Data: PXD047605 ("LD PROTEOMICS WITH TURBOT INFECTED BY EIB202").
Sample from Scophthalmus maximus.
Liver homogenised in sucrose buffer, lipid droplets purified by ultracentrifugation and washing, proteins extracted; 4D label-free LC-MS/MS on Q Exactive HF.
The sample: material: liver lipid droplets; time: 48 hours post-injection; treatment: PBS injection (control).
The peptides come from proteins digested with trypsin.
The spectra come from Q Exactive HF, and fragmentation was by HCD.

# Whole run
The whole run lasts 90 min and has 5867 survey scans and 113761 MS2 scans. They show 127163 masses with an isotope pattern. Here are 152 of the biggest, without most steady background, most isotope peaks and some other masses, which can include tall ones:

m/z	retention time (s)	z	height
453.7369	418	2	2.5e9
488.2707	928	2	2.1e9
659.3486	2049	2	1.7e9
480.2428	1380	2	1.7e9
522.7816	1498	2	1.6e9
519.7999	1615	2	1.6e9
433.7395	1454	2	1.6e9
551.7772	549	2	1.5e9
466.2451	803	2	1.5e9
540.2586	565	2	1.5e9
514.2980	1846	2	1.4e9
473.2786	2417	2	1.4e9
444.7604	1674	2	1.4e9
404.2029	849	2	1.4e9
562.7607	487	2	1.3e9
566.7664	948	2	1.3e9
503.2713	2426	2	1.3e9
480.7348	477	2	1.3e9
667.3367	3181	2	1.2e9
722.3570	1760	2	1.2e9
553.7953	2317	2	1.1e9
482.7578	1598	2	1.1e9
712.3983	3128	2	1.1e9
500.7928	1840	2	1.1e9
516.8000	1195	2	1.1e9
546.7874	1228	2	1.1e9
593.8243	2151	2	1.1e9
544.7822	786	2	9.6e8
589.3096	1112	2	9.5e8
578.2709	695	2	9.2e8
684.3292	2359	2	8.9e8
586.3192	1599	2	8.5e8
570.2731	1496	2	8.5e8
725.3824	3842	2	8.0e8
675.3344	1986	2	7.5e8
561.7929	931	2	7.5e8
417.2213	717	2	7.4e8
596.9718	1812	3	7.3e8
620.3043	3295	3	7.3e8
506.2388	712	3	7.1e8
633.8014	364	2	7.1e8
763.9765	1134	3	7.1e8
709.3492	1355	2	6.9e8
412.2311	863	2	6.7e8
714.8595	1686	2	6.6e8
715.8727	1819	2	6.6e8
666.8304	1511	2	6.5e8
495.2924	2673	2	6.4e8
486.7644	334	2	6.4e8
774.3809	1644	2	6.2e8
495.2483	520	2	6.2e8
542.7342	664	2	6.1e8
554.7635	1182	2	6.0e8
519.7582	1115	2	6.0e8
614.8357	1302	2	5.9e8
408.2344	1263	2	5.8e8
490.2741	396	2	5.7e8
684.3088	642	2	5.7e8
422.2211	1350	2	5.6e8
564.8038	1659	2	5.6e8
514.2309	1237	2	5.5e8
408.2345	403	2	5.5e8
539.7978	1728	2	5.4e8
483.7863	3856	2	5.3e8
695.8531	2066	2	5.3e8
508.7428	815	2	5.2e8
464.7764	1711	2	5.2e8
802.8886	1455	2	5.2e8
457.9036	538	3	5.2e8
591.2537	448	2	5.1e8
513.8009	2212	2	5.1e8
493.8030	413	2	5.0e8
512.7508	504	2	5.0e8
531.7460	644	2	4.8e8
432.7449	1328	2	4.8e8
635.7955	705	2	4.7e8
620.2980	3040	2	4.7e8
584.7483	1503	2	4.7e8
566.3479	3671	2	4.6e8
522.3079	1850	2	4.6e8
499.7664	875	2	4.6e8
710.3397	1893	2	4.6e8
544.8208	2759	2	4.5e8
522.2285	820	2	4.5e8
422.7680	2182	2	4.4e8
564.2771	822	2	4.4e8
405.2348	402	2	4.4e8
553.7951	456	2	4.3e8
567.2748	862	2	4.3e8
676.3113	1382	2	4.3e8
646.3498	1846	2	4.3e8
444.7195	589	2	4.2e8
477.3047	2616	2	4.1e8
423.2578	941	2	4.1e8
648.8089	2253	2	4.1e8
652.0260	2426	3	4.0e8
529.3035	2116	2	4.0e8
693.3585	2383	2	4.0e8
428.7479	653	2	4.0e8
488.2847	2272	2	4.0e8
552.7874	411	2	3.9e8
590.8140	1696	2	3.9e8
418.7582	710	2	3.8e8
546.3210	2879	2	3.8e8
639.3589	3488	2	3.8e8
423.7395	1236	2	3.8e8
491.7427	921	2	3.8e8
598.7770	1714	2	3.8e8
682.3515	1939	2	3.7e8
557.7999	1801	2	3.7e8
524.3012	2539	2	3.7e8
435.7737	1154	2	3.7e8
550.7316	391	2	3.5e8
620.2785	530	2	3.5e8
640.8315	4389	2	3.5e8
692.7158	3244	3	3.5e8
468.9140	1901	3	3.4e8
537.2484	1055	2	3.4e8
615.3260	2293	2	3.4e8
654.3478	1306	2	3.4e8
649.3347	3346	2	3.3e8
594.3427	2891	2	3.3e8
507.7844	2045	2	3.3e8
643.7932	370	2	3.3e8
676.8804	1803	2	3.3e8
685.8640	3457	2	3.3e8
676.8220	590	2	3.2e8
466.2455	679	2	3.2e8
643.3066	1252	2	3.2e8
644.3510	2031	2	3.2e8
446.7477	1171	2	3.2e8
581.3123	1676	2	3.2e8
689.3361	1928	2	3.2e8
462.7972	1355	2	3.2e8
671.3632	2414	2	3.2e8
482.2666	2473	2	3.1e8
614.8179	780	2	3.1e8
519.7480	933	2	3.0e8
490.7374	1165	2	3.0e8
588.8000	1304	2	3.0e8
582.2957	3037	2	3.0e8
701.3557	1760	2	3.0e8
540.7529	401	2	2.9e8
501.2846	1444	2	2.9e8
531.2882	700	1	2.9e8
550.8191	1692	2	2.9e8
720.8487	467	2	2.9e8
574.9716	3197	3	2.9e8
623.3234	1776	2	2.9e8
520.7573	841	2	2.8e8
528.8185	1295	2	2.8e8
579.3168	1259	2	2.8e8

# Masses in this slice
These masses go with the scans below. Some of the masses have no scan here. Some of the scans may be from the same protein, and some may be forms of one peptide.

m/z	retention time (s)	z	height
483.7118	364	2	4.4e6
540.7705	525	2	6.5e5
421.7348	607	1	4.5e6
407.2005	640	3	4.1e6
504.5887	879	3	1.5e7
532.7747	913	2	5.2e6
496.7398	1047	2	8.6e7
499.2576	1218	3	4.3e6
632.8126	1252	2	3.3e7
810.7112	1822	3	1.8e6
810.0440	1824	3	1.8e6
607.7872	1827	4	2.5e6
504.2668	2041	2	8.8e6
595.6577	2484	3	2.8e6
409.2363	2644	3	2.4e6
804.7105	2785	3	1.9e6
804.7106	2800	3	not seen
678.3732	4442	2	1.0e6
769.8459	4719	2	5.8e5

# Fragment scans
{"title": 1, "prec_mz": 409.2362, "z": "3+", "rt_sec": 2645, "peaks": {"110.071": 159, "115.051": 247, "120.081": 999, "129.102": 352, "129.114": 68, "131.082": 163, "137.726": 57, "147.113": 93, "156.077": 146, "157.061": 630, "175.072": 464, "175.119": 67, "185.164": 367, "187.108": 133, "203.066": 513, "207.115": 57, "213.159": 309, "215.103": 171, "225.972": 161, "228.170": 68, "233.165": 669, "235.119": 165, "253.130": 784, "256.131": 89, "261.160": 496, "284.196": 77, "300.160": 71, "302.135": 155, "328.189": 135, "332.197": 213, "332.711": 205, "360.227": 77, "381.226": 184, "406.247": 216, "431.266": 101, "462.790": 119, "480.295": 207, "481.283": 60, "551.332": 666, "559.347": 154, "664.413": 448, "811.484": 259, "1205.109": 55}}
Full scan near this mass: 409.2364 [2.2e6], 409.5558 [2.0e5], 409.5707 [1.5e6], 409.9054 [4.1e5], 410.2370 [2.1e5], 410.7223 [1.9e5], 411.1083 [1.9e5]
Putative peptide: SDVLFLAVKPH
ID confidence: 99%
Protein: Pyrroline-5-carboxylate reductase (pycr1b, A0A8D2ZX80)
Peak identities: [(110.07, "immonium H"), (120.08, "immonium F"), (156.08, "y1+"), (175.07, "a2+"), (185.16, "VL-CO internal"), (187.11, "DV-CO internal"), (203.07, "b2+"), (213.16, "VL internal"), (215.10, "DV internal"), (228.17, "VK internal"), (233.17, "LF-CO internal"), (235.12, "y2-H2O+"), (253.13, "y2+"), (261.16, "LF internal"), (284.20, "LAV internal"), (302.14, "b3+"), (328.19, "DVL internal"), (332.20, "FLA internal"), (332.71, "y6++"), (360.23, "VLF internal"), (381.23, "y3+"), (406.25, "y7++"), (431.27, "FLAV internal"), (462.79, "y8++"), (480.30, "y4+"), (551.33, "y5+"), (664.41, "y6+"), (811.48, "y7+")]

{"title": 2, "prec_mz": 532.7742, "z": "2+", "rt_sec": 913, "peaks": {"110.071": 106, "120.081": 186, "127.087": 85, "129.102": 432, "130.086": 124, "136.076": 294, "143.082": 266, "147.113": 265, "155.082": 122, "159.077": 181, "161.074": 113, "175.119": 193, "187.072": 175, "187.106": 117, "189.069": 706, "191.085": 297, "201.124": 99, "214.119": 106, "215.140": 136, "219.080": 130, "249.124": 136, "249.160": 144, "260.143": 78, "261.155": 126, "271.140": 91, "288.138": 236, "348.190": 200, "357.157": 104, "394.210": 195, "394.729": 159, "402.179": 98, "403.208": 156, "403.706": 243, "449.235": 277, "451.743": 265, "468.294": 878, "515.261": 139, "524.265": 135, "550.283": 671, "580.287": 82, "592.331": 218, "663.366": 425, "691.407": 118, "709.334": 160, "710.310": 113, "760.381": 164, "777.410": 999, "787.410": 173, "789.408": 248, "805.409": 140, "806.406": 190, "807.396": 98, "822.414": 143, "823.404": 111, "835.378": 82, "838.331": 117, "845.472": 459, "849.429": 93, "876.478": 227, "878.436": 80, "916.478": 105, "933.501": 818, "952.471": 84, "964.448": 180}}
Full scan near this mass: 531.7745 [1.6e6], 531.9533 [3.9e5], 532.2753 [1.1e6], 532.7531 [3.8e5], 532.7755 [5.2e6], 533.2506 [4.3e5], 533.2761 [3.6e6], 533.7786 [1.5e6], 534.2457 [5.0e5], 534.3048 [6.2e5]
Putative peptide: MGVNLTTSNK
ID confidence: 99%
Protein: Pyrroline-5-carboxylate reductase (pycr1b, A0A8D2ZX80)
Peak identities: [(129.10, "y1-H2O+"), (130.09, "y1-NH3+"), (147.11, "y1+"), (161.07, "a2+"), (189.07, "b2+"), (214.12, "VN internal"), (215.14, "LT internal"), (260.14, "a3+"), (261.16, "y2+"), (271.14, "GVN internal"), (288.14, "b3+"), (348.19, "y3+"), (402.18, "b4+"), (449.24, "y4+"), (515.26, "b5+"), (524.27, "parent-NH3++"), (550.28, "y5+"), (663.37, "y6+"), (760.38, "y7-NH3+"), (777.41, "y7+"), (876.48, "y8+"), (916.48, "y9-NH3+"), (933.50, "y9+")]

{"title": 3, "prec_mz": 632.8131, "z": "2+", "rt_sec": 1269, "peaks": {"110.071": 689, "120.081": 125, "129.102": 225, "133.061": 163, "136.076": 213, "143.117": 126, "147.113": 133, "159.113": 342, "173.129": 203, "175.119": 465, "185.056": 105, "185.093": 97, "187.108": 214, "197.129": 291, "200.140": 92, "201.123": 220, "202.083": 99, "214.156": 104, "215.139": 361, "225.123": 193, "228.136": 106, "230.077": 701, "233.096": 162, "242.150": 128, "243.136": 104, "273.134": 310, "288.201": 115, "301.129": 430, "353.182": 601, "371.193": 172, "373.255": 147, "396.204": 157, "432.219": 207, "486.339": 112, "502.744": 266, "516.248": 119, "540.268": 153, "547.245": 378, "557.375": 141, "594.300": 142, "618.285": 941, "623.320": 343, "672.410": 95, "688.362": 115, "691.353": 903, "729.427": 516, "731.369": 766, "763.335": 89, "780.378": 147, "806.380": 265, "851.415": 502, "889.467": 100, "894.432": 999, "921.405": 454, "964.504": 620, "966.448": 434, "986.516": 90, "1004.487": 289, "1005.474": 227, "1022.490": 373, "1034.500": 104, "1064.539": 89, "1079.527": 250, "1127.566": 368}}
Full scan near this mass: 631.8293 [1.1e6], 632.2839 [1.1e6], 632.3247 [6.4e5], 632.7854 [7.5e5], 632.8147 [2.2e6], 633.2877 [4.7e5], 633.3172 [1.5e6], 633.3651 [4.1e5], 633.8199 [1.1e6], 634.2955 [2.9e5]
Putative peptide: ELQYLADQER
ID confidence: 99%
Protein: Pyrroline-5-carboxylate reductase (pycr1b, A0A8D2ZX80)
Peak identities: [(136.08, "immonium Y"), (175.12, "y1+"), (215.14, "a2+"), (225.12, "b2-H2O+"), (243.14, "b2+"), (301.13, "y5-NH3++"), (353.18, "b3-H2O+"), (371.19, "b3+"), (432.22, "y3+"), (502.74, "y8-H2O++"), (516.25, "b4-H2O+"), (547.25, "y4+"), (618.29, "y5+"), (731.37, "y6+"), (894.43, "y7+"), (1004.49, "y8-H2O+"), (1022.49, "y8+")]
Likely also present: DNIDDPTGNFR (2+, m/z 632.28): b2+ 230.08, y5+ 594.30, y6+ 691.35, y7+ 806.38, y8+ 921.41

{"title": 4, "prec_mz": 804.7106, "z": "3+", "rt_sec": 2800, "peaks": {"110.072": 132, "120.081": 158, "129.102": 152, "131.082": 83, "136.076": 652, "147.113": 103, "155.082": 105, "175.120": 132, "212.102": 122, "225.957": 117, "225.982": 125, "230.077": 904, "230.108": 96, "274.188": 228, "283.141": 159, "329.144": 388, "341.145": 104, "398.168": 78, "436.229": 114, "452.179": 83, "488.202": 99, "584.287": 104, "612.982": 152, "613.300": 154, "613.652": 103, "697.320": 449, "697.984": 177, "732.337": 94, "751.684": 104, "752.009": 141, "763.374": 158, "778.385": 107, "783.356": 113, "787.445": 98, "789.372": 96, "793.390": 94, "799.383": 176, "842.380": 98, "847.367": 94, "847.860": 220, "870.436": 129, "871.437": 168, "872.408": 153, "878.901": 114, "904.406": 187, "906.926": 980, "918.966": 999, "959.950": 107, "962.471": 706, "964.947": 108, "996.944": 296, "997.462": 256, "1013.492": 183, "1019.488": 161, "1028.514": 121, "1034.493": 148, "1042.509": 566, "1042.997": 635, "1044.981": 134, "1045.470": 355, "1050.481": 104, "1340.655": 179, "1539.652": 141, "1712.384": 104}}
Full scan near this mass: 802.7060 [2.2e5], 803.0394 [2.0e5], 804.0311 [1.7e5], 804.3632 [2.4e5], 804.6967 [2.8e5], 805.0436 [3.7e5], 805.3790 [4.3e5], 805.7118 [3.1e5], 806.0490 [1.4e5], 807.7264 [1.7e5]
Putative peptide: DNVC[Carbamidomethyl]SPGGATIHALHVMESGGFR
ID confidence: 90%
Protein: Pyrroline-5-carboxylate reductase (pycr1b, A0A8D2ZX80)
Peak identities: [(110.07, "immonium H"), (120.08, "immonium F"), (175.12, "y1+"), (212.10, "PGG internal"), (230.08, "b2+"), (283.14, "PGGA internal"), (329.14, "b3+"), (436.23, "y4+"), (697.32, "b14++"), (783.36, "y7+"), (870.44, "y17++"), (872.41, "b17-NH3++"), (918.97, "y18++"), (962.47, "y19++"), (1019.49, "y9+"), (1042.51, "y20++"), (1340.66, "y12+")]

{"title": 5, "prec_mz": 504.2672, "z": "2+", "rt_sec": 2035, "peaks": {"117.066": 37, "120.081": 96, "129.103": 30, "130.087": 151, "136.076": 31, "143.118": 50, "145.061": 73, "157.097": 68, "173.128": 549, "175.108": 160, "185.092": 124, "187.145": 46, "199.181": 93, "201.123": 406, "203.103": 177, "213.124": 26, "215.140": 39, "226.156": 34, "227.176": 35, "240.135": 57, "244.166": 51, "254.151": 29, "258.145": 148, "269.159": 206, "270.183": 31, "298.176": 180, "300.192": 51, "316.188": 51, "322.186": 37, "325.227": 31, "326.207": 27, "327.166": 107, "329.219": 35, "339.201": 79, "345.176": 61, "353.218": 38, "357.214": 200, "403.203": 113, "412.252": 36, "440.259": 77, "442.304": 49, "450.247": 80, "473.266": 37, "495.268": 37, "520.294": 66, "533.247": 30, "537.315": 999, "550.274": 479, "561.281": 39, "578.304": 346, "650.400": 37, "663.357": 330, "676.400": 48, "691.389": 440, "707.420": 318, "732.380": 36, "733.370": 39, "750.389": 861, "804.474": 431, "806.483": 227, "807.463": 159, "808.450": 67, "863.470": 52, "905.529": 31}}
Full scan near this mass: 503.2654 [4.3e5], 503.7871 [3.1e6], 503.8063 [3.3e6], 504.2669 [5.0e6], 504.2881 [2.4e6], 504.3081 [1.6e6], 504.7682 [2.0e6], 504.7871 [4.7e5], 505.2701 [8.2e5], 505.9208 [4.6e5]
Putative peptide: SGLSLFNNR
ID confidence: 99%
Protein: Pyrroline-5-carboxylate reductase (pycr1b, A0A8D2ZX80)
Peak identities: [(117.07, "a2+"), (120.08, "immonium F"), (145.06, "b2+"), (240.14, "b3-H2O+"), (258.15, "b3+"), (327.17, "b4-H2O+"), (345.18, "b4+"), (403.20, "y3+"), (533.25, "y4-NH3+"), (550.27, "y4+"), (663.36, "y5+"), (732.38, "y6-H2O+"), (733.37, "y6-NH3+"), (750.39, "y6+"), (863.47, "y7+")]

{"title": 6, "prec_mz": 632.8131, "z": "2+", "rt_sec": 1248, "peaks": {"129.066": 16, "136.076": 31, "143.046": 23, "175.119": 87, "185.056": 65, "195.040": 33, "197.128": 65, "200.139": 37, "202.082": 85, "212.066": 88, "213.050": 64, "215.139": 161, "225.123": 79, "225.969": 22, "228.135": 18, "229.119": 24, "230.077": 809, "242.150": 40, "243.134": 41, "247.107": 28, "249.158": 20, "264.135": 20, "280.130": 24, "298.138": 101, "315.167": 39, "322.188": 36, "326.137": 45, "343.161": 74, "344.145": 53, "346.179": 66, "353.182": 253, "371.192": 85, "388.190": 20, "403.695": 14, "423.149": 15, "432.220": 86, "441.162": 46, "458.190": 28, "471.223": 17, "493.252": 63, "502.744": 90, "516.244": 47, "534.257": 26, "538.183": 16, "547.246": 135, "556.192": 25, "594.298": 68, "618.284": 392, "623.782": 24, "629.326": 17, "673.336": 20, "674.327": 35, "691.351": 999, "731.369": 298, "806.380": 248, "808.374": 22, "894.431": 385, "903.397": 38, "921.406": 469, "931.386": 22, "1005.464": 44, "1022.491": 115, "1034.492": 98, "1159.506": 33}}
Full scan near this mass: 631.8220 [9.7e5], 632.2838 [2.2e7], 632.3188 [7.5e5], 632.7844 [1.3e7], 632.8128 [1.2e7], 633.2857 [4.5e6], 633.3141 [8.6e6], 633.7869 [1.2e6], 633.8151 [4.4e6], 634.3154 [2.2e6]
The same precursor as scan 3 and at about the same time. Recurring here: scan 3's b3+, y1+, y3+, y4+, y5+, y6+, y7+ and y8+.
Putative peptide: ELQYLADQER
ID confidence: 99%
Protein: Pyrroline-5-carboxylate reductase (pycr1b, A0A8D2ZX80)
Peak identities: [(136.08, "immonium Y"), (175.12, "y1+"), (215.14, "a2+"), (225.12, "b2-H2O+"), (243.13, "b2+"), (353.18, "b3-H2O+"), (371.19, "b3+"), (432.22, "y3+"), (502.74, "y8-H2O++"), (516.24, "b4-H2O+"), (534.26, "b4+"), (547.25, "y4+"), (618.28, "y5+"), (629.33, "b5-H2O+"), (731.37, "y6+"), (894.43, "y7+"), (1005.46, "y8-NH3+"), (1022.49, "y8+")]
Likely also present: DNIDDPTGNFR (2+, m/z 632.28): b2+ 230.08, y2+ 322.19, b3+ 343.16, b4+ 458.19, y4+ 493.25, y5+ 594.30, y6+ 691.35, y7+ 806.38, y8+ 921.41, y9+ 1034.49

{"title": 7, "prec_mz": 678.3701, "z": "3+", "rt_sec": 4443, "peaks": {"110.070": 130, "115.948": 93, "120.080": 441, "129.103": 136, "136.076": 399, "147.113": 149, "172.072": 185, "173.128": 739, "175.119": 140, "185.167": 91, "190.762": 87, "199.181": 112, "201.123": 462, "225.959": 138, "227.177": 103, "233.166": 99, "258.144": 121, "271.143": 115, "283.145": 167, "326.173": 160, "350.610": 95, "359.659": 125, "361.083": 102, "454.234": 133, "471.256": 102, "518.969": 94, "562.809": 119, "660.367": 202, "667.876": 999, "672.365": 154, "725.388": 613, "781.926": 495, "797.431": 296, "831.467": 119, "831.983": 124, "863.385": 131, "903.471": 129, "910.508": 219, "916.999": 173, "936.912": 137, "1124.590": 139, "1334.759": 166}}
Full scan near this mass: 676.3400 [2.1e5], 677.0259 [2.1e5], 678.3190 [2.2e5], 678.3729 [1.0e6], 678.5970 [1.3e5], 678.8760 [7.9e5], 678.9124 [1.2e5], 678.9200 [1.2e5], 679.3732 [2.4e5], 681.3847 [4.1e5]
Putative peptide: SLGNVIDPLDVIHGVSLER
ID confidence: 99%
Protein: Alpha-1,3-mannosyl-glycoprotein 2-beta-N-acetylglucosaminyltransferase (SMAX5B_021308, A0A2U9BLR6)
Peak identities: [(110.07, "immonium H"), (172.07, "GN internal"), (173.13, "a2+"), (175.12, "y1+"), (201.12, "b2+"), (258.14, "b3+"), (326.17, "IDP internal"), (454.23, "b5-NH3+"), (471.26, "b5+"), (562.81, "y10++"), (660.37, "y6+"), (667.88, "y12++"), (672.37, "parent-H2O+++"), (725.39, "y13++"), (781.93, "y14++"), (797.43, "y7+"), (831.47, "y15++"), (910.51, "y8+"), (917.00, "y17++"), (1124.59, "y10+"), (1334.76, "y12+")]

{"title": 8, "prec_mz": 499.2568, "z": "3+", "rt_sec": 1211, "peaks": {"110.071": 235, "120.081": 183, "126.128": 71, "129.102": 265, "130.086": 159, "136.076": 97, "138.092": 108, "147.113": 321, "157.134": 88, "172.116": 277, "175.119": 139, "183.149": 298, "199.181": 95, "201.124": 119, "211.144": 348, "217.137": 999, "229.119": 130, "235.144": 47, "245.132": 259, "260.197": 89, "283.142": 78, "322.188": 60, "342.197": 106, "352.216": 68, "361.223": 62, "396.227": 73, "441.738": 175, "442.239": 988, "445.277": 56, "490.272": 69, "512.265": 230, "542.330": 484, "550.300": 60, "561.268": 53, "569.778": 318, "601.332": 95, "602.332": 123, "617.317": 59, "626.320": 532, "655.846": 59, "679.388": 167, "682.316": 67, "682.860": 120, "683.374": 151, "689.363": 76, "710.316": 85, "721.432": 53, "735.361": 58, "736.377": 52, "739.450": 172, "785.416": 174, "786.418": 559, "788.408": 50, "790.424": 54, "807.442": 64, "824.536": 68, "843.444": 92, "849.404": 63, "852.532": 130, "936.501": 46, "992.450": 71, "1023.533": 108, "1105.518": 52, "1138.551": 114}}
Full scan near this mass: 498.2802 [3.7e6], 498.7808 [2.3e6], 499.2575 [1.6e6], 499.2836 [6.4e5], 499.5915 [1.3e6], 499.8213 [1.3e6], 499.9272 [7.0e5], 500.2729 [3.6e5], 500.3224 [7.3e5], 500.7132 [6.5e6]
Putative peptide: MLLDSEQHPGQLK
ID confidence: 99%
Protein: Pyrroline-5-carboxylate reductase (pycr1b, A0A8D2ZX80)
Peak identities: [(110.07, "immonium H"), (129.10, "y1-H2O+"), (130.09, "y1-NH3+"), (147.11, "y1+"), (201.12, "LD-CO internal"), (217.14, "a2+"), (229.12, "LD internal"), (245.13, "b2+"), (260.20, "y2+"), (283.14, "PGQ internal"), (396.23, "PGQL internal"), (445.28, "y4+"), (512.27, "y9++"), (542.33, "y5+"), (561.27, "y10-NH3++"), (569.78, "y10++"), (617.32, "y11-H2O++"), (626.32, "y11++"), (679.39, "y6+"), (682.86, "y12++"), (790.42, "y7-NH3+"), (807.44, "y7+"), (1138.55, "y10+")]

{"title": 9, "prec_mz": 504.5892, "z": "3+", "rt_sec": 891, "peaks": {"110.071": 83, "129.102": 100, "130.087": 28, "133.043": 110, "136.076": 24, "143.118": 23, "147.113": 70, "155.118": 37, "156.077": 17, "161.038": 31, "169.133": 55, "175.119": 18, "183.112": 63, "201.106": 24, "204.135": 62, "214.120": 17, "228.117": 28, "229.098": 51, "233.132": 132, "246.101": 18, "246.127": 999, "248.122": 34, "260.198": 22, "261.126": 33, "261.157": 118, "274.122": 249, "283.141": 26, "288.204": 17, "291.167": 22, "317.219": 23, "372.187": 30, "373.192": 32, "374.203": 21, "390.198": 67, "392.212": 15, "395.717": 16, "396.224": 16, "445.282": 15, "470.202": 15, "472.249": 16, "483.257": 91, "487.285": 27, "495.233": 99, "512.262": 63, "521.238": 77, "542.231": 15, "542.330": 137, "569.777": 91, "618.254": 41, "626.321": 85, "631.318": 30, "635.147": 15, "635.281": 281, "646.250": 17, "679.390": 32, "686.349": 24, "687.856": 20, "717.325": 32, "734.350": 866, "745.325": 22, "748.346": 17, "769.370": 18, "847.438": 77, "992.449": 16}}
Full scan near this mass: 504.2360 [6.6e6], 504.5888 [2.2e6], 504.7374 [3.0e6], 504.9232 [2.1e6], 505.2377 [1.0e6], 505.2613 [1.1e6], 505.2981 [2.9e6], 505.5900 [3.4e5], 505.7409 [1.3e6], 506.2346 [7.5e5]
Relative to scan 8, the neutral mass is about 16.00 Da heavier. Recurring here: scan 8's y1+, y2+, y4+, y5+, y6+, y9++, y10++ and y11++. Moved by the same mass: scan 8's b2+ to 261.13.
Putative peptide: M[Oxidation]LLDSEQHPGQLK
ID confidence: 99%
Protein: Pyrroline-5-carboxylate reductase (pycr1b, A0A8D2ZX80)
Peak identities: [(110.07, "immonium H"), (129.10, "y1-H2O+"), (130.09, "y1-NH3+"), (147.11, "y1+"), (233.13, "a2+"), (260.20, "y2+"), (261.13, "b2+"), (395.72, "y7-NH3++"), (445.28, "y4+"), (483.26, "parent-CH4SO+++"), (512.26, "y9++"), (542.33, "y5+"), (569.78, "y10++"), (626.32, "y11++"), (679.39, "y6+"), (769.37, "b7-CH4SO+")]
Likely also present: C[Carbamidomethyl]IVNMEGGK (2+, m/z 504.24): y2+ 204.14, y3+ 261.16, b2+ 274.12, b3+ 373.19, y4+ 390.20, y5+ 521.24, y6+ 635.28, y7+ 734.35, y8+ 847.44

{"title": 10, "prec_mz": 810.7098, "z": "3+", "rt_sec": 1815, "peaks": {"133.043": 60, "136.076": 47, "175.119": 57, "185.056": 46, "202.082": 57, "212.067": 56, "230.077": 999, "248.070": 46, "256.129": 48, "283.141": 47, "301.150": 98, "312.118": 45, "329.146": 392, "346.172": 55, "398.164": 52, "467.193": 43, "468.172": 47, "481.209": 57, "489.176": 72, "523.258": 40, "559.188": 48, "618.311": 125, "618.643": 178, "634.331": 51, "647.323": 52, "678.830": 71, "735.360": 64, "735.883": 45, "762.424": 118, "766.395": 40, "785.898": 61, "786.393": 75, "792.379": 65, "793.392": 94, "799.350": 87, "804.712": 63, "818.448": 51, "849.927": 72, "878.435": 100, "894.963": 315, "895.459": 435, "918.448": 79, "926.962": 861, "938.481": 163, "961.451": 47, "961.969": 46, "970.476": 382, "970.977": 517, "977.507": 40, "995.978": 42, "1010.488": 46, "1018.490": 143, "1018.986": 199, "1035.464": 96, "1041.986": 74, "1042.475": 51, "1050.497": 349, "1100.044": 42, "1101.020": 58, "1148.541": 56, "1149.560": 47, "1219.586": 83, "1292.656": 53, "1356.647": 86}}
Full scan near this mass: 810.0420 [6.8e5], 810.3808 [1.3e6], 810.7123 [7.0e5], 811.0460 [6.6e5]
Putative peptide: DNVC[Carbamidomethyl]SPGGATIHALHVM[Oxidation]ESGGFR isolated at M+2
ID confidence: 99%
Protein: Pyrroline-5-carboxylate reductase (pycr1b, A0A8D2ZX80)
Peak identities: [(133.04, "immonium C(cam)"), (175.12, "y1+"), (202.08, "a2+"), (212.07, "b2-H2O+"), (230.08, "b2+"), (248.07, "C[Carbamidomethyl]S internal"), (283.14, "PGGA internal"), (301.15, "a3+"), (312.12, "b3-NH3+"), (329.15, "b3+"), (489.18, "b4+"), (523.26, "y5+"), (559.19, "b5-NH3+"), (678.83, "y12++"), (735.36, "y13++"), (785.90, "y14++"), (786.39, "y14++ 13C"), (799.35, "y7+"), (849.93, "y16++"), (878.44, "y17++"), (894.96, "y18-CH4SO++"), (895.46, "y18-CH4SO++ 13C"), (918.45, "y18-NH3++"), (926.96, "y18++"), (938.48, "y19-CH4SO++"), (961.97, "y19-NH3++"), (970.48, "y19++"), (970.98, "y19++ 13C"), (1018.49, "y20-CH4SO++"), (1018.99, "y20-CH4SO++ 13C"), (1035.46, "y9+"), (1041.99, "y20-NH3++"), (1050.50, "y20++"), (1100.04, "y21++"), (1148.54, "y10+"), (1219.59, "y11+"), (1292.66, "y12-CH4SO+"), (1356.65, "y12+")]

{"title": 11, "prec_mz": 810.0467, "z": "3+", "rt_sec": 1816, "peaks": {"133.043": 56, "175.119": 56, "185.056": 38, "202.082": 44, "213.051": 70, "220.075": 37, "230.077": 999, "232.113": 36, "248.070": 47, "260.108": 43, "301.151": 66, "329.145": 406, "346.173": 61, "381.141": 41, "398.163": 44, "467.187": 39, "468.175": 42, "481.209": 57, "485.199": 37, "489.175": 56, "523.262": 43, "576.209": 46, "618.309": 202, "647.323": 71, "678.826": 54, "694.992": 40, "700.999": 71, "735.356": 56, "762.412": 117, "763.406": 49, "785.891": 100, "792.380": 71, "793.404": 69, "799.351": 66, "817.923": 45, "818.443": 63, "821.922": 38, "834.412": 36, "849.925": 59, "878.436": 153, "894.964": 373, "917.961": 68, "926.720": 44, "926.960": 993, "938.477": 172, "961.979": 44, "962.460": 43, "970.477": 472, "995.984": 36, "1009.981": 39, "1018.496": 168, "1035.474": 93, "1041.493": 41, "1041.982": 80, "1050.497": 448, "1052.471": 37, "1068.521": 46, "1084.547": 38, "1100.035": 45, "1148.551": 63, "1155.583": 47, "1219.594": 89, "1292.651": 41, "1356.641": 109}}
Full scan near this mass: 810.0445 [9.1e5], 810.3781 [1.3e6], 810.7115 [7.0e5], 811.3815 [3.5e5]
Compared with scan 4, this peptide measures about 16.01 Da heavier. The peaks in common include scan 4's b2+, b3+ and y1+. Moved by the same mass, divided by the ion's charge: that scan's y7+ to 799.35, y9+ to 1035.47, y12+ to 1356.64, y17++ to 878.44, y18++ to 926.96.
Putative peptide: DNVC[Carbamidomethyl]SPGGATIHALHVM[Oxidation]ESGGFR
ID confidence: 99%
Protein: Pyrroline-5-carboxylate reductase (pycr1b, A0A8D2ZX80)
Peak identities: [(133.04, "immonium C(cam)"), (175.12, "y1+"), (202.08, "a2+"), (213.05, "b2-NH3+"), (220.08, "C[Carbamidomethyl]S-CO internal"), (230.08, "b2+"), (232.11, "VC[Carbamidomethyl]-CO internal"), (248.07, "C[Carbamidomethyl]S internal"), (260.11, "VC[Carbamidomethyl] internal"), (301.15, "a3+"), (329.15, "b3+"), (489.18, "b4+"), (523.26, "y5+"), (576.21, "b5+"), (678.83, "y12++"), (785.89, "y14++"), (799.35, "y7+"), (817.92, "y16-CH4SO++"), (834.41, "y8-CH4SO+"), (849.93, "y16++"), (878.44, "y17++"), (894.96, "y18-CH4SO++"), (917.96, "y18-H2O++"), (926.96, "y18++"), (938.48, "y19-CH4SO++"), (970.48, "y19++"), (1018.50, "y20-CH4SO++"), (1035.47, "y9+"), (1041.49, "y20-H2O++"), (1041.98, "y20-NH3++"), (1050.50, "y20++"), (1084.55, "y10-CH4SO+"), (1100.04, "y21++"), (1148.55, "y10+"), (1155.58, "y11-CH4SO+"), (1219.59, "y11+"), (1292.65, "y12-CH4SO+"), (1356.64, "y12+")]

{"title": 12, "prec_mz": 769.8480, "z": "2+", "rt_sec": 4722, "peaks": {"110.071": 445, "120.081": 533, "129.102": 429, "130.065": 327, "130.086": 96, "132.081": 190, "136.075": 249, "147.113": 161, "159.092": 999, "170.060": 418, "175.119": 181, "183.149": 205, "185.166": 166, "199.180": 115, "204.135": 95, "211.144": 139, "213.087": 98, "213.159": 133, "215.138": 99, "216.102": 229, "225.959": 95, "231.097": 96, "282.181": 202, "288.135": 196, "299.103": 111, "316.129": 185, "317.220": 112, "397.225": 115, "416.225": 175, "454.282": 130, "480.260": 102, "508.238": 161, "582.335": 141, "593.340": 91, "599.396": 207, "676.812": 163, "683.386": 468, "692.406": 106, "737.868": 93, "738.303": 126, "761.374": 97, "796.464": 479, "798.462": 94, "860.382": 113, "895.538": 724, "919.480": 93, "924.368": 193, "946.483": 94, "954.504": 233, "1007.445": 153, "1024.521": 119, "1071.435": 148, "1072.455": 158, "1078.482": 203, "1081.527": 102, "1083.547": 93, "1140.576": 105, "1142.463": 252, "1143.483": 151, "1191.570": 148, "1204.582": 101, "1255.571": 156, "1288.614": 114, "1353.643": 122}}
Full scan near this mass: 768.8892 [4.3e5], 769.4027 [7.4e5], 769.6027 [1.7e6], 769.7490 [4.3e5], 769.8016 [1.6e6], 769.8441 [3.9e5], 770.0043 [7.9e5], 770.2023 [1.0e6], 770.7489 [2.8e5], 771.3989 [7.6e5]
Putative peptide: WPLAFWDDWM[Oxidation]R
ID confidence: 99%
Protein: Alpha-1,3-mannosyl-glycoprotein 2-beta-N-acetylglucosaminyltransferase (SMAX5B_021308, A0A2U9BLR6)
Peak identities: [(120.08, "immonium F"), (159.09, "immonium W"), (175.12, "y1+"), (282.18, "PLA internal"), (397.23, "b3+"), (508.24, "y3+"), (676.81, "y10++"), (924.37, "y6+"), (1007.45, "y7-CH4SO+"), (1071.44, "y7+"), (1078.48, "y8-CH4SO+"), (1142.46, "y8+"), (1255.57, "y9+"), (1288.61, "y10-CH4SO+")]
Likely also present: WEETEGVLQEALDKDSSHPETLINLIVLTQHLGK (5+, m/z 769.40): y1+ 147.11, y2+ 204.14, b2+ 316.13, y3+ 317.22, y4+ 454.28, y5+ 582.34, y6+ 683.39, y8+ 895.54

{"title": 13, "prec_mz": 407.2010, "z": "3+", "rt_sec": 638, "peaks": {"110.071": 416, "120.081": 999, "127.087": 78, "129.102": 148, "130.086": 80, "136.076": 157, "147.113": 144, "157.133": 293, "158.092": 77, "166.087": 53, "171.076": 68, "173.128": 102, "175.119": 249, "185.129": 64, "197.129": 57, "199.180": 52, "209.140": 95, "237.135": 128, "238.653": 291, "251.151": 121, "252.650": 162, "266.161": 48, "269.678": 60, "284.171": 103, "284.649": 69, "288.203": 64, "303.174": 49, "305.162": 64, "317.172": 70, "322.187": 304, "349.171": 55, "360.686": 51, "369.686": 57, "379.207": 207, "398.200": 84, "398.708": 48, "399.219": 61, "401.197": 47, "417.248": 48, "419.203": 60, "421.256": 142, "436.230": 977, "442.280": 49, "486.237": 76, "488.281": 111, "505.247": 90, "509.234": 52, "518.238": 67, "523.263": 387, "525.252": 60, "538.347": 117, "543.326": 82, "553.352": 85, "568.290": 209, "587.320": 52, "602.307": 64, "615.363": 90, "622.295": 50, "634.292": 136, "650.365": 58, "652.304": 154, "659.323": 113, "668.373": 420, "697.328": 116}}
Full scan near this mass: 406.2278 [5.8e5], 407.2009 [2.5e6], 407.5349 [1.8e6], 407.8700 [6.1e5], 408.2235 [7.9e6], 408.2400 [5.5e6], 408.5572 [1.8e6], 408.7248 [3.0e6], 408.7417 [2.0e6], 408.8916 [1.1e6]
Putative peptide: ALHVM[Oxidation]ESGGFR
ID confidence: 99%
Protein: Pyrroline-5-carboxylate reductase (pycr1b, A0A8D2ZX80)
Peak identities: [(110.07, "immonium H"), (120.08, "immonium F"), (157.13, "a2+"), (158.09, "y1-NH3+"), (175.12, "y1+"), (185.13, "b2+"), (209.14, "HV-CO internal"), (237.14, "HV internal"), (251.15, "LH internal"), (284.65, "b5++"), (305.16, "y2-NH3+"), (322.19, "b3+"), (349.17, "b6++"), (379.21, "y3+"), (401.20, "parent-H2O+++"), (419.20, "y4-NH3+"), (421.26, "b4+"), (436.23, "y4+"), (486.24, "y9-CH4SO++"), (505.25, "y5-H2O+"), (509.23, "y9-H2O++"), (518.24, "y9++"), (523.26, "y5+"), (568.29, "b5+"), (634.29, "y6-H2O+"), (652.30, "y6+"), (697.33, "b6+")]

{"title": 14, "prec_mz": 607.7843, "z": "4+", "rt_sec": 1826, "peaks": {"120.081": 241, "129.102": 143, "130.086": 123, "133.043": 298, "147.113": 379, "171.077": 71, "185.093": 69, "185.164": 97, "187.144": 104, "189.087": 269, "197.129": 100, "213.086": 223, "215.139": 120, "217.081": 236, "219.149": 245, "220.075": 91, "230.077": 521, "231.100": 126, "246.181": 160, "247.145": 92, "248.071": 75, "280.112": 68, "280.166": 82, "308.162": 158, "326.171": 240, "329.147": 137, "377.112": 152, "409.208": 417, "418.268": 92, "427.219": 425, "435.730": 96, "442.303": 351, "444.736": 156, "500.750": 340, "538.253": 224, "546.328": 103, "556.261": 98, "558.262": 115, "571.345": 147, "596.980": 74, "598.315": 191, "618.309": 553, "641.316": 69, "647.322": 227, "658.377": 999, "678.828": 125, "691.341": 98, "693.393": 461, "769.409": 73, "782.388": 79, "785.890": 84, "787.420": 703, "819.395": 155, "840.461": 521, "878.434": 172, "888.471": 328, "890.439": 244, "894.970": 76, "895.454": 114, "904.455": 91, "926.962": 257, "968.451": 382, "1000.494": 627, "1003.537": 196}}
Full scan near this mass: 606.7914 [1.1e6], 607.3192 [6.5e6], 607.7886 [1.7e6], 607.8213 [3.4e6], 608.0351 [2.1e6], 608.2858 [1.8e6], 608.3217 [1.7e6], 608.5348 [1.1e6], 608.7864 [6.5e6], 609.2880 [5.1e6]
The same neutral mass as scan 11, at another charge and at about the same time. Shared peaks include that scan's b2+, b3+, y12++, y14++, y17++ and y18++.
Putative peptide: DNVC[Carbamidomethyl]SPGGATIHALHVM[Oxidation]ESGGFR
ID confidence: 90%
Protein: Pyrroline-5-carboxylate reductase (pycr1b, A0A8D2ZX80)
Peak identities: [(120.08, "immonium F"), (133.04, "immonium C(cam)"), (230.08, "b2+"), (329.15, "b3+"), (618.31, "y18+++"), (647.32, "y19+++"), (678.83, "y12++"), (785.89, "y14++"), (878.43, "y17++"), (926.96, "y18++")]

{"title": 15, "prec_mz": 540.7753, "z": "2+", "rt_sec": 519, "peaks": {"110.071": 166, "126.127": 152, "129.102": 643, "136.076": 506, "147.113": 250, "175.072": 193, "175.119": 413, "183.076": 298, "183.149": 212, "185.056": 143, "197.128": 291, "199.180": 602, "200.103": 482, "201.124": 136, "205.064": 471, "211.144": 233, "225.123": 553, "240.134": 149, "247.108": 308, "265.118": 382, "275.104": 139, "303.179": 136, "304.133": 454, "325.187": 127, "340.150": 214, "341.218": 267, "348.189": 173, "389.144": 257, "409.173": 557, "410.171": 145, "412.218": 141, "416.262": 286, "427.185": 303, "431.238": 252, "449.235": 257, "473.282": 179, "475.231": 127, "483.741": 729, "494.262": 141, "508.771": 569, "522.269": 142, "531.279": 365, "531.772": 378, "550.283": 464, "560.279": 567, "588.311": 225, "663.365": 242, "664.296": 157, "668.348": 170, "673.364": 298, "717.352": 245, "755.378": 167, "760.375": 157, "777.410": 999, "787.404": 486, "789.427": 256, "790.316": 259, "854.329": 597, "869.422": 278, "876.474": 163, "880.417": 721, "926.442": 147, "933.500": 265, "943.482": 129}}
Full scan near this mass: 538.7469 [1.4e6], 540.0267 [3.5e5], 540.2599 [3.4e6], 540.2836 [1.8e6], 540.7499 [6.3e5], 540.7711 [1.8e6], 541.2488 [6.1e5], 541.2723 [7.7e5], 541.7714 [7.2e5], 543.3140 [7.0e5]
Relative to scan 2, this peptide measures about 16.00 Da heavier. Shared peaks include scan 2's y1+, y3+, y4+, y5+, y6+, y7+, y8+ and y9+. Moved by the same mass: that scan's b3+ to 304.13.
Putative peptide: M[Oxidation]GVNLTTSNK
ID confidence: 90%
Protein: Pyrroline-5-carboxylate reductase (pycr1b, A0A8D2ZX80)
Peak identities: [(129.10, "y1-H2O+"), (147.11, "y1+"), (205.06, "b2+"), (240.13, "b3-CH4SO+"), (304.13, "b3+"), (348.19, "y3+"), (449.24, "y4+"), (508.77, "parent-CH4SO++"), (550.28, "y5+"), (663.37, "y6+"), (777.41, "y7+"), (876.47, "y8+"), (933.50, "y9+")]
Likely also present: AQYEDIANR (2+, m/z 540.26): y1+ 175.12, b2+ 200.10, y4+ 473.28, y5+ 588.31, y6+ 717.35, y7+ 880.42

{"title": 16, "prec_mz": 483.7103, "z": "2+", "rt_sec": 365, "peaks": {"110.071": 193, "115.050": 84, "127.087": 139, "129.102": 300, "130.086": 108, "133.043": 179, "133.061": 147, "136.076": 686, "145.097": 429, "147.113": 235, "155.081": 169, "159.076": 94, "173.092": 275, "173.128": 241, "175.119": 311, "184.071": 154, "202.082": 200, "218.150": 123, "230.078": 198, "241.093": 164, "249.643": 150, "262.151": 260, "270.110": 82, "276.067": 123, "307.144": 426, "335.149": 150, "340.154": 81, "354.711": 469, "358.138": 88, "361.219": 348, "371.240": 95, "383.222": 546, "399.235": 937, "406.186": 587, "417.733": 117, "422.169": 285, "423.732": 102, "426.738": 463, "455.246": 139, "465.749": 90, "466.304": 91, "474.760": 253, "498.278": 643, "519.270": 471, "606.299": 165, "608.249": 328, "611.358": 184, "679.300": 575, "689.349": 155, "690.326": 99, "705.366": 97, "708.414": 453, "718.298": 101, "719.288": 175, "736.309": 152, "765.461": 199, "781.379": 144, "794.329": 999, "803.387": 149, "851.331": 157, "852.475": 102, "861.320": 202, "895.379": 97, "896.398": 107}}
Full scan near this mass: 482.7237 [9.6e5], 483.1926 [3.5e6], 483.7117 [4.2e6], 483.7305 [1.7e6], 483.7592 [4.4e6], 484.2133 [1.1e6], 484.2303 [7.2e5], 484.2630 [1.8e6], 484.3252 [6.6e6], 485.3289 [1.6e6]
Putative peptide: ATDC[Carbamidomethyl]LAC[Carbamidomethyl]R
ID confidence: 99%
Protein: receptor protein-tyrosine kinase (F2P81_019717, A0A6A4SAD9)
Peak identities: [(133.04, "immonium C(cam)"), (145.10, "a2+"), (155.08, "b2-H2O+"), (173.09, "b2+"), (175.12, "y1+"), (270.11, "b3-H2O+"), (335.15, "y2+"), (340.15, "y5++"), (406.19, "y3+"), (519.27, "y4+"), (679.30, "y5+"), (794.33, "y6+"), (895.38, "y7+")]
Likely also present: GGSGPLHVSR (2+, m/z 483.76): b2+ 115.05, b3+ 202.08, y2+ 262.15, y3+ 361.22, y4+ 498.28, b7+ 606.30, y5+ 611.36, b8+ 705.37, y6+ 708.41

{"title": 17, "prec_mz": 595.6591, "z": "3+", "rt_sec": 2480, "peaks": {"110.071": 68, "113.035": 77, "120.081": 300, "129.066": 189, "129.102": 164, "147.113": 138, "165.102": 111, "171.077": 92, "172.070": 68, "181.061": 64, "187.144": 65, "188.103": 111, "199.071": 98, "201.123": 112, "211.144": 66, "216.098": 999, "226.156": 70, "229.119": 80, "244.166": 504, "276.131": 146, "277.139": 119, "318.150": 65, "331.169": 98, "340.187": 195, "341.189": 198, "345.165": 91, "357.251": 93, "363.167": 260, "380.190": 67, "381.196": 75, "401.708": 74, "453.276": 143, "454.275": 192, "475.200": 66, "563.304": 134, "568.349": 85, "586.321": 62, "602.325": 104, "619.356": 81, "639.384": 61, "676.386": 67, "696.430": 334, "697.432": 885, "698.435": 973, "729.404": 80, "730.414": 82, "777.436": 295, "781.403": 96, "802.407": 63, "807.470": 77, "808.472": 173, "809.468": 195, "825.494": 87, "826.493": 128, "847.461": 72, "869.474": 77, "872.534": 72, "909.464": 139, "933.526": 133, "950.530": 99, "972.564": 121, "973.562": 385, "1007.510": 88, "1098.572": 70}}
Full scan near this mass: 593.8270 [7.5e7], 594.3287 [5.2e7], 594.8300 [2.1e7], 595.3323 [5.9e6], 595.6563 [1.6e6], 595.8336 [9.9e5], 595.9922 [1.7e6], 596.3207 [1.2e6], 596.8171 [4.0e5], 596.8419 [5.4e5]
Putative peptide: HLIVSC[Carbamidomethyl]AAGVTISSIEK
ID confidence: 90%
Protein: Pyrroline-5-carboxylate reductase (pycr1b, A0A8D2ZX80)
Peak identities: [(110.07, "immonium H"), (129.10, "y1-H2O+"), (147.11, "y1+"), (563.30, "y5+"), (676.39, "y6+"), (777.44, "y7+"), (781.40, "b7+"), (909.46, "b9+"), (933.53, "y9+")]

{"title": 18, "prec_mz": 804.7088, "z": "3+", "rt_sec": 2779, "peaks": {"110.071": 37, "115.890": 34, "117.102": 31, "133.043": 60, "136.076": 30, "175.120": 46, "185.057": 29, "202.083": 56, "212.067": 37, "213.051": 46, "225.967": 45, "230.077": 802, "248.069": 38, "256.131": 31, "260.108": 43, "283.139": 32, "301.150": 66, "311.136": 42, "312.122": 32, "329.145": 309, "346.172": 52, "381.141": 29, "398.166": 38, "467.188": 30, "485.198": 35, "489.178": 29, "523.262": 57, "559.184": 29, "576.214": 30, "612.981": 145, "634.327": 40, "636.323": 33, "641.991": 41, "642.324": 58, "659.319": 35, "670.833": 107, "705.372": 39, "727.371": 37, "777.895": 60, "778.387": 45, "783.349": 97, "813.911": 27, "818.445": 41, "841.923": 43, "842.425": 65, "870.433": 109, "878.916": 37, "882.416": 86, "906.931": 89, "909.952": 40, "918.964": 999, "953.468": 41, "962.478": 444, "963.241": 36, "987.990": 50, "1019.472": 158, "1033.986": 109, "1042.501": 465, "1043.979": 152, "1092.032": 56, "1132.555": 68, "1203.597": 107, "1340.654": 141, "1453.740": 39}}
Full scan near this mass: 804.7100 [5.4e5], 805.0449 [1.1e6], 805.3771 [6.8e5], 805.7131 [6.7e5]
Same precursor as scan 4 and at about the same time. The peaks in common include scan 4's y1+, y7+, y9+, y12+, y17++, y18++, y19++ and y20++.
Putative peptide: DNVC[Carbamidomethyl]SPGGATIHALHVMESGGFR
ID confidence: 99%
Protein: Pyrroline-5-carboxylate reductase (pycr1b, A0A8D2ZX80)
Peak identities: [(110.07, "immonium H"), (133.04, "immonium C(cam)"), (175.12, "y1+"), (202.08, "a2+"), (212.07, "b2-H2O+"), (213.05, "b2-NH3+"), (230.08, "b2+"), (248.07, "C[Carbamidomethyl]S internal"), (260.11, "VC[Carbamidomethyl] internal"), (283.14, "PGGA internal"), (301.15, "a3+"), (311.14, "b3-H2O+"), (312.12, "b3-NH3+"), (329.15, "b3+"), (489.18, "b4+"), (523.26, "y5+"), (559.18, "b5-NH3+"), (576.21, "b5+"), (670.83, "y12++"), (727.37, "y13++"), (777.90, "y14++"), (783.35, "y7+"), (841.92, "y16++"), (842.43, "y16++ 13C"), (870.43, "y17++"), (882.42, "y8+"), (909.95, "y18-H2O++"), (918.96, "y18++"), (953.47, "y19-H2O++"), (962.48, "y19++"), (1019.47, "y9+"), (1033.99, "y20-NH3++"), (1042.50, "y20++"), (1092.03, "y21++"), (1132.56, "y10+"), (1203.60, "y11+"), (1340.65, "y12+"), (1453.74, "y13+")]

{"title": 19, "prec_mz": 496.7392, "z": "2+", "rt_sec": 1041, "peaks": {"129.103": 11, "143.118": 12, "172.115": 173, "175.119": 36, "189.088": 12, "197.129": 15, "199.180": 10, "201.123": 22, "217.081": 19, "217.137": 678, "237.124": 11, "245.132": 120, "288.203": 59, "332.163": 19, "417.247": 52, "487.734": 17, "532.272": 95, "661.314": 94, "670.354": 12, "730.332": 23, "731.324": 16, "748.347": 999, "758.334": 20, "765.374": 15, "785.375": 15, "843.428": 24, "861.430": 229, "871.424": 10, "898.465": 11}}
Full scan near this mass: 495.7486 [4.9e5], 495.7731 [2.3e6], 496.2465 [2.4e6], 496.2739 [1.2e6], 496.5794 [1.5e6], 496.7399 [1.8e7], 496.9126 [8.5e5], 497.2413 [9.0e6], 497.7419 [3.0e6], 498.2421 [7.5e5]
Putative peptide: MLSEDELR
ID confidence: 99%
Protein: ADP-ribosylation factor 1-like (F2P81_022740, A0A6A4S013)
Peak identities: [(175.12, "y1+"), (189.09, "SE-CO internal"), (201.12, "LS internal"), (217.08, "SE internal"), (217.14, "a2+"), (245.13, "b2+"), (288.20, "y2+"), (332.16, "b3+"), (417.25, "y3+"), (487.73, "parent-H2O++"), (532.27, "y4+"), (661.31, "y5+"), (730.33, "y6-H2O+"), (731.32, "y6-NH3+"), (748.35, "y6+"), (861.43, "y7+")]

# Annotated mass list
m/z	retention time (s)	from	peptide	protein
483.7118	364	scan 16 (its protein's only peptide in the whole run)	ATDC[Carbamidomethyl]LAC[Carbamidomethyl]R	receptor protein-tyrosine kinase (A0A6A4SAD9) (rests on one peptide)
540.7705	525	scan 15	M[Oxidation]GVNLTTSNK	pycr1b
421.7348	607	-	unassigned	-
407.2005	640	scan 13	ALHVM[Oxidation]ESGGFR	pycr1b
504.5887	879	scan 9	M[Oxidation]LLDSEQHPGQLK	pycr1b
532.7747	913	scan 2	MGVNLTTSNK	pycr1b
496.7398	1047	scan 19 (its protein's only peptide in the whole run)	MLSEDELR	ADP-ribosylation factor 1-like (A0A6A4S013) (rests on one peptide)
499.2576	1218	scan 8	MLLDSEQHPGQLK	pycr1b
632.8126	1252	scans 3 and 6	ELQYLADQER	pycr1b
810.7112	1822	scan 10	DNVC[Carbamidomethyl]SPGGATIHALHVM[Oxidation]ESGGFR isolated at M+2	pycr1b
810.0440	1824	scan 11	DNVC[Carbamidomethyl]SPGGATIHALHVM[Oxidation]ESGGFR	pycr1b
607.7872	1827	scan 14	DNVC[Carbamidomethyl]SPGGATIHALHVM[Oxidation]ESGGFR	pycr1b
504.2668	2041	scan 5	SGLSLFNNR	pycr1b
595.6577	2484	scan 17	HLIVSC[Carbamidomethyl]AAGVTISSIEK	pycr1b
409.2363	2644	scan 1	SDVLFLAVKPH	pycr1b
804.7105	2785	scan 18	DNVC[Carbamidomethyl]SPGGATIHALHVMESGGFR	pycr1b
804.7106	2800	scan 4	DNVC[Carbamidomethyl]SPGGATIHALHVMESGGFR	pycr1b
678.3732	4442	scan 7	SLGNVIDPLDVIHGVSLER	Alpha-1,3-mannosyl-glycoprotein 2-beta-N-acetylglucosaminyltransferase (A0A2U9BLR6)
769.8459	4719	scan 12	WPLAFWDDWM[Oxidation]R	Alpha-1,3-mannosyl-glycoprotein 2-beta-N-acetylglucosaminyltransferase (A0A2U9BLR6)

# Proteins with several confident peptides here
- Scans 1, 2, 3, 4, 5, 6, 8, 9, 10, 11, 13, 14, 15, 17 and 18: 8 peptides of Pyrroline-5-carboxylate reductase (pycr1b, A0A8D2ZX80). These scans cover residues 61-70, 76-86, 103-119, 229-264, 280-289 and 321-329 of its 337 residues.
- Scans 7 and 12: 2 peptides of Alpha-1,3-mannosyl-glycoprotein 2-beta-N-acetylglucosaminyltransferase (SMAX5B_021308, A0A2U9BLR6). These scans cover residues 658-676 and 1337-1347 of its 1500 residues.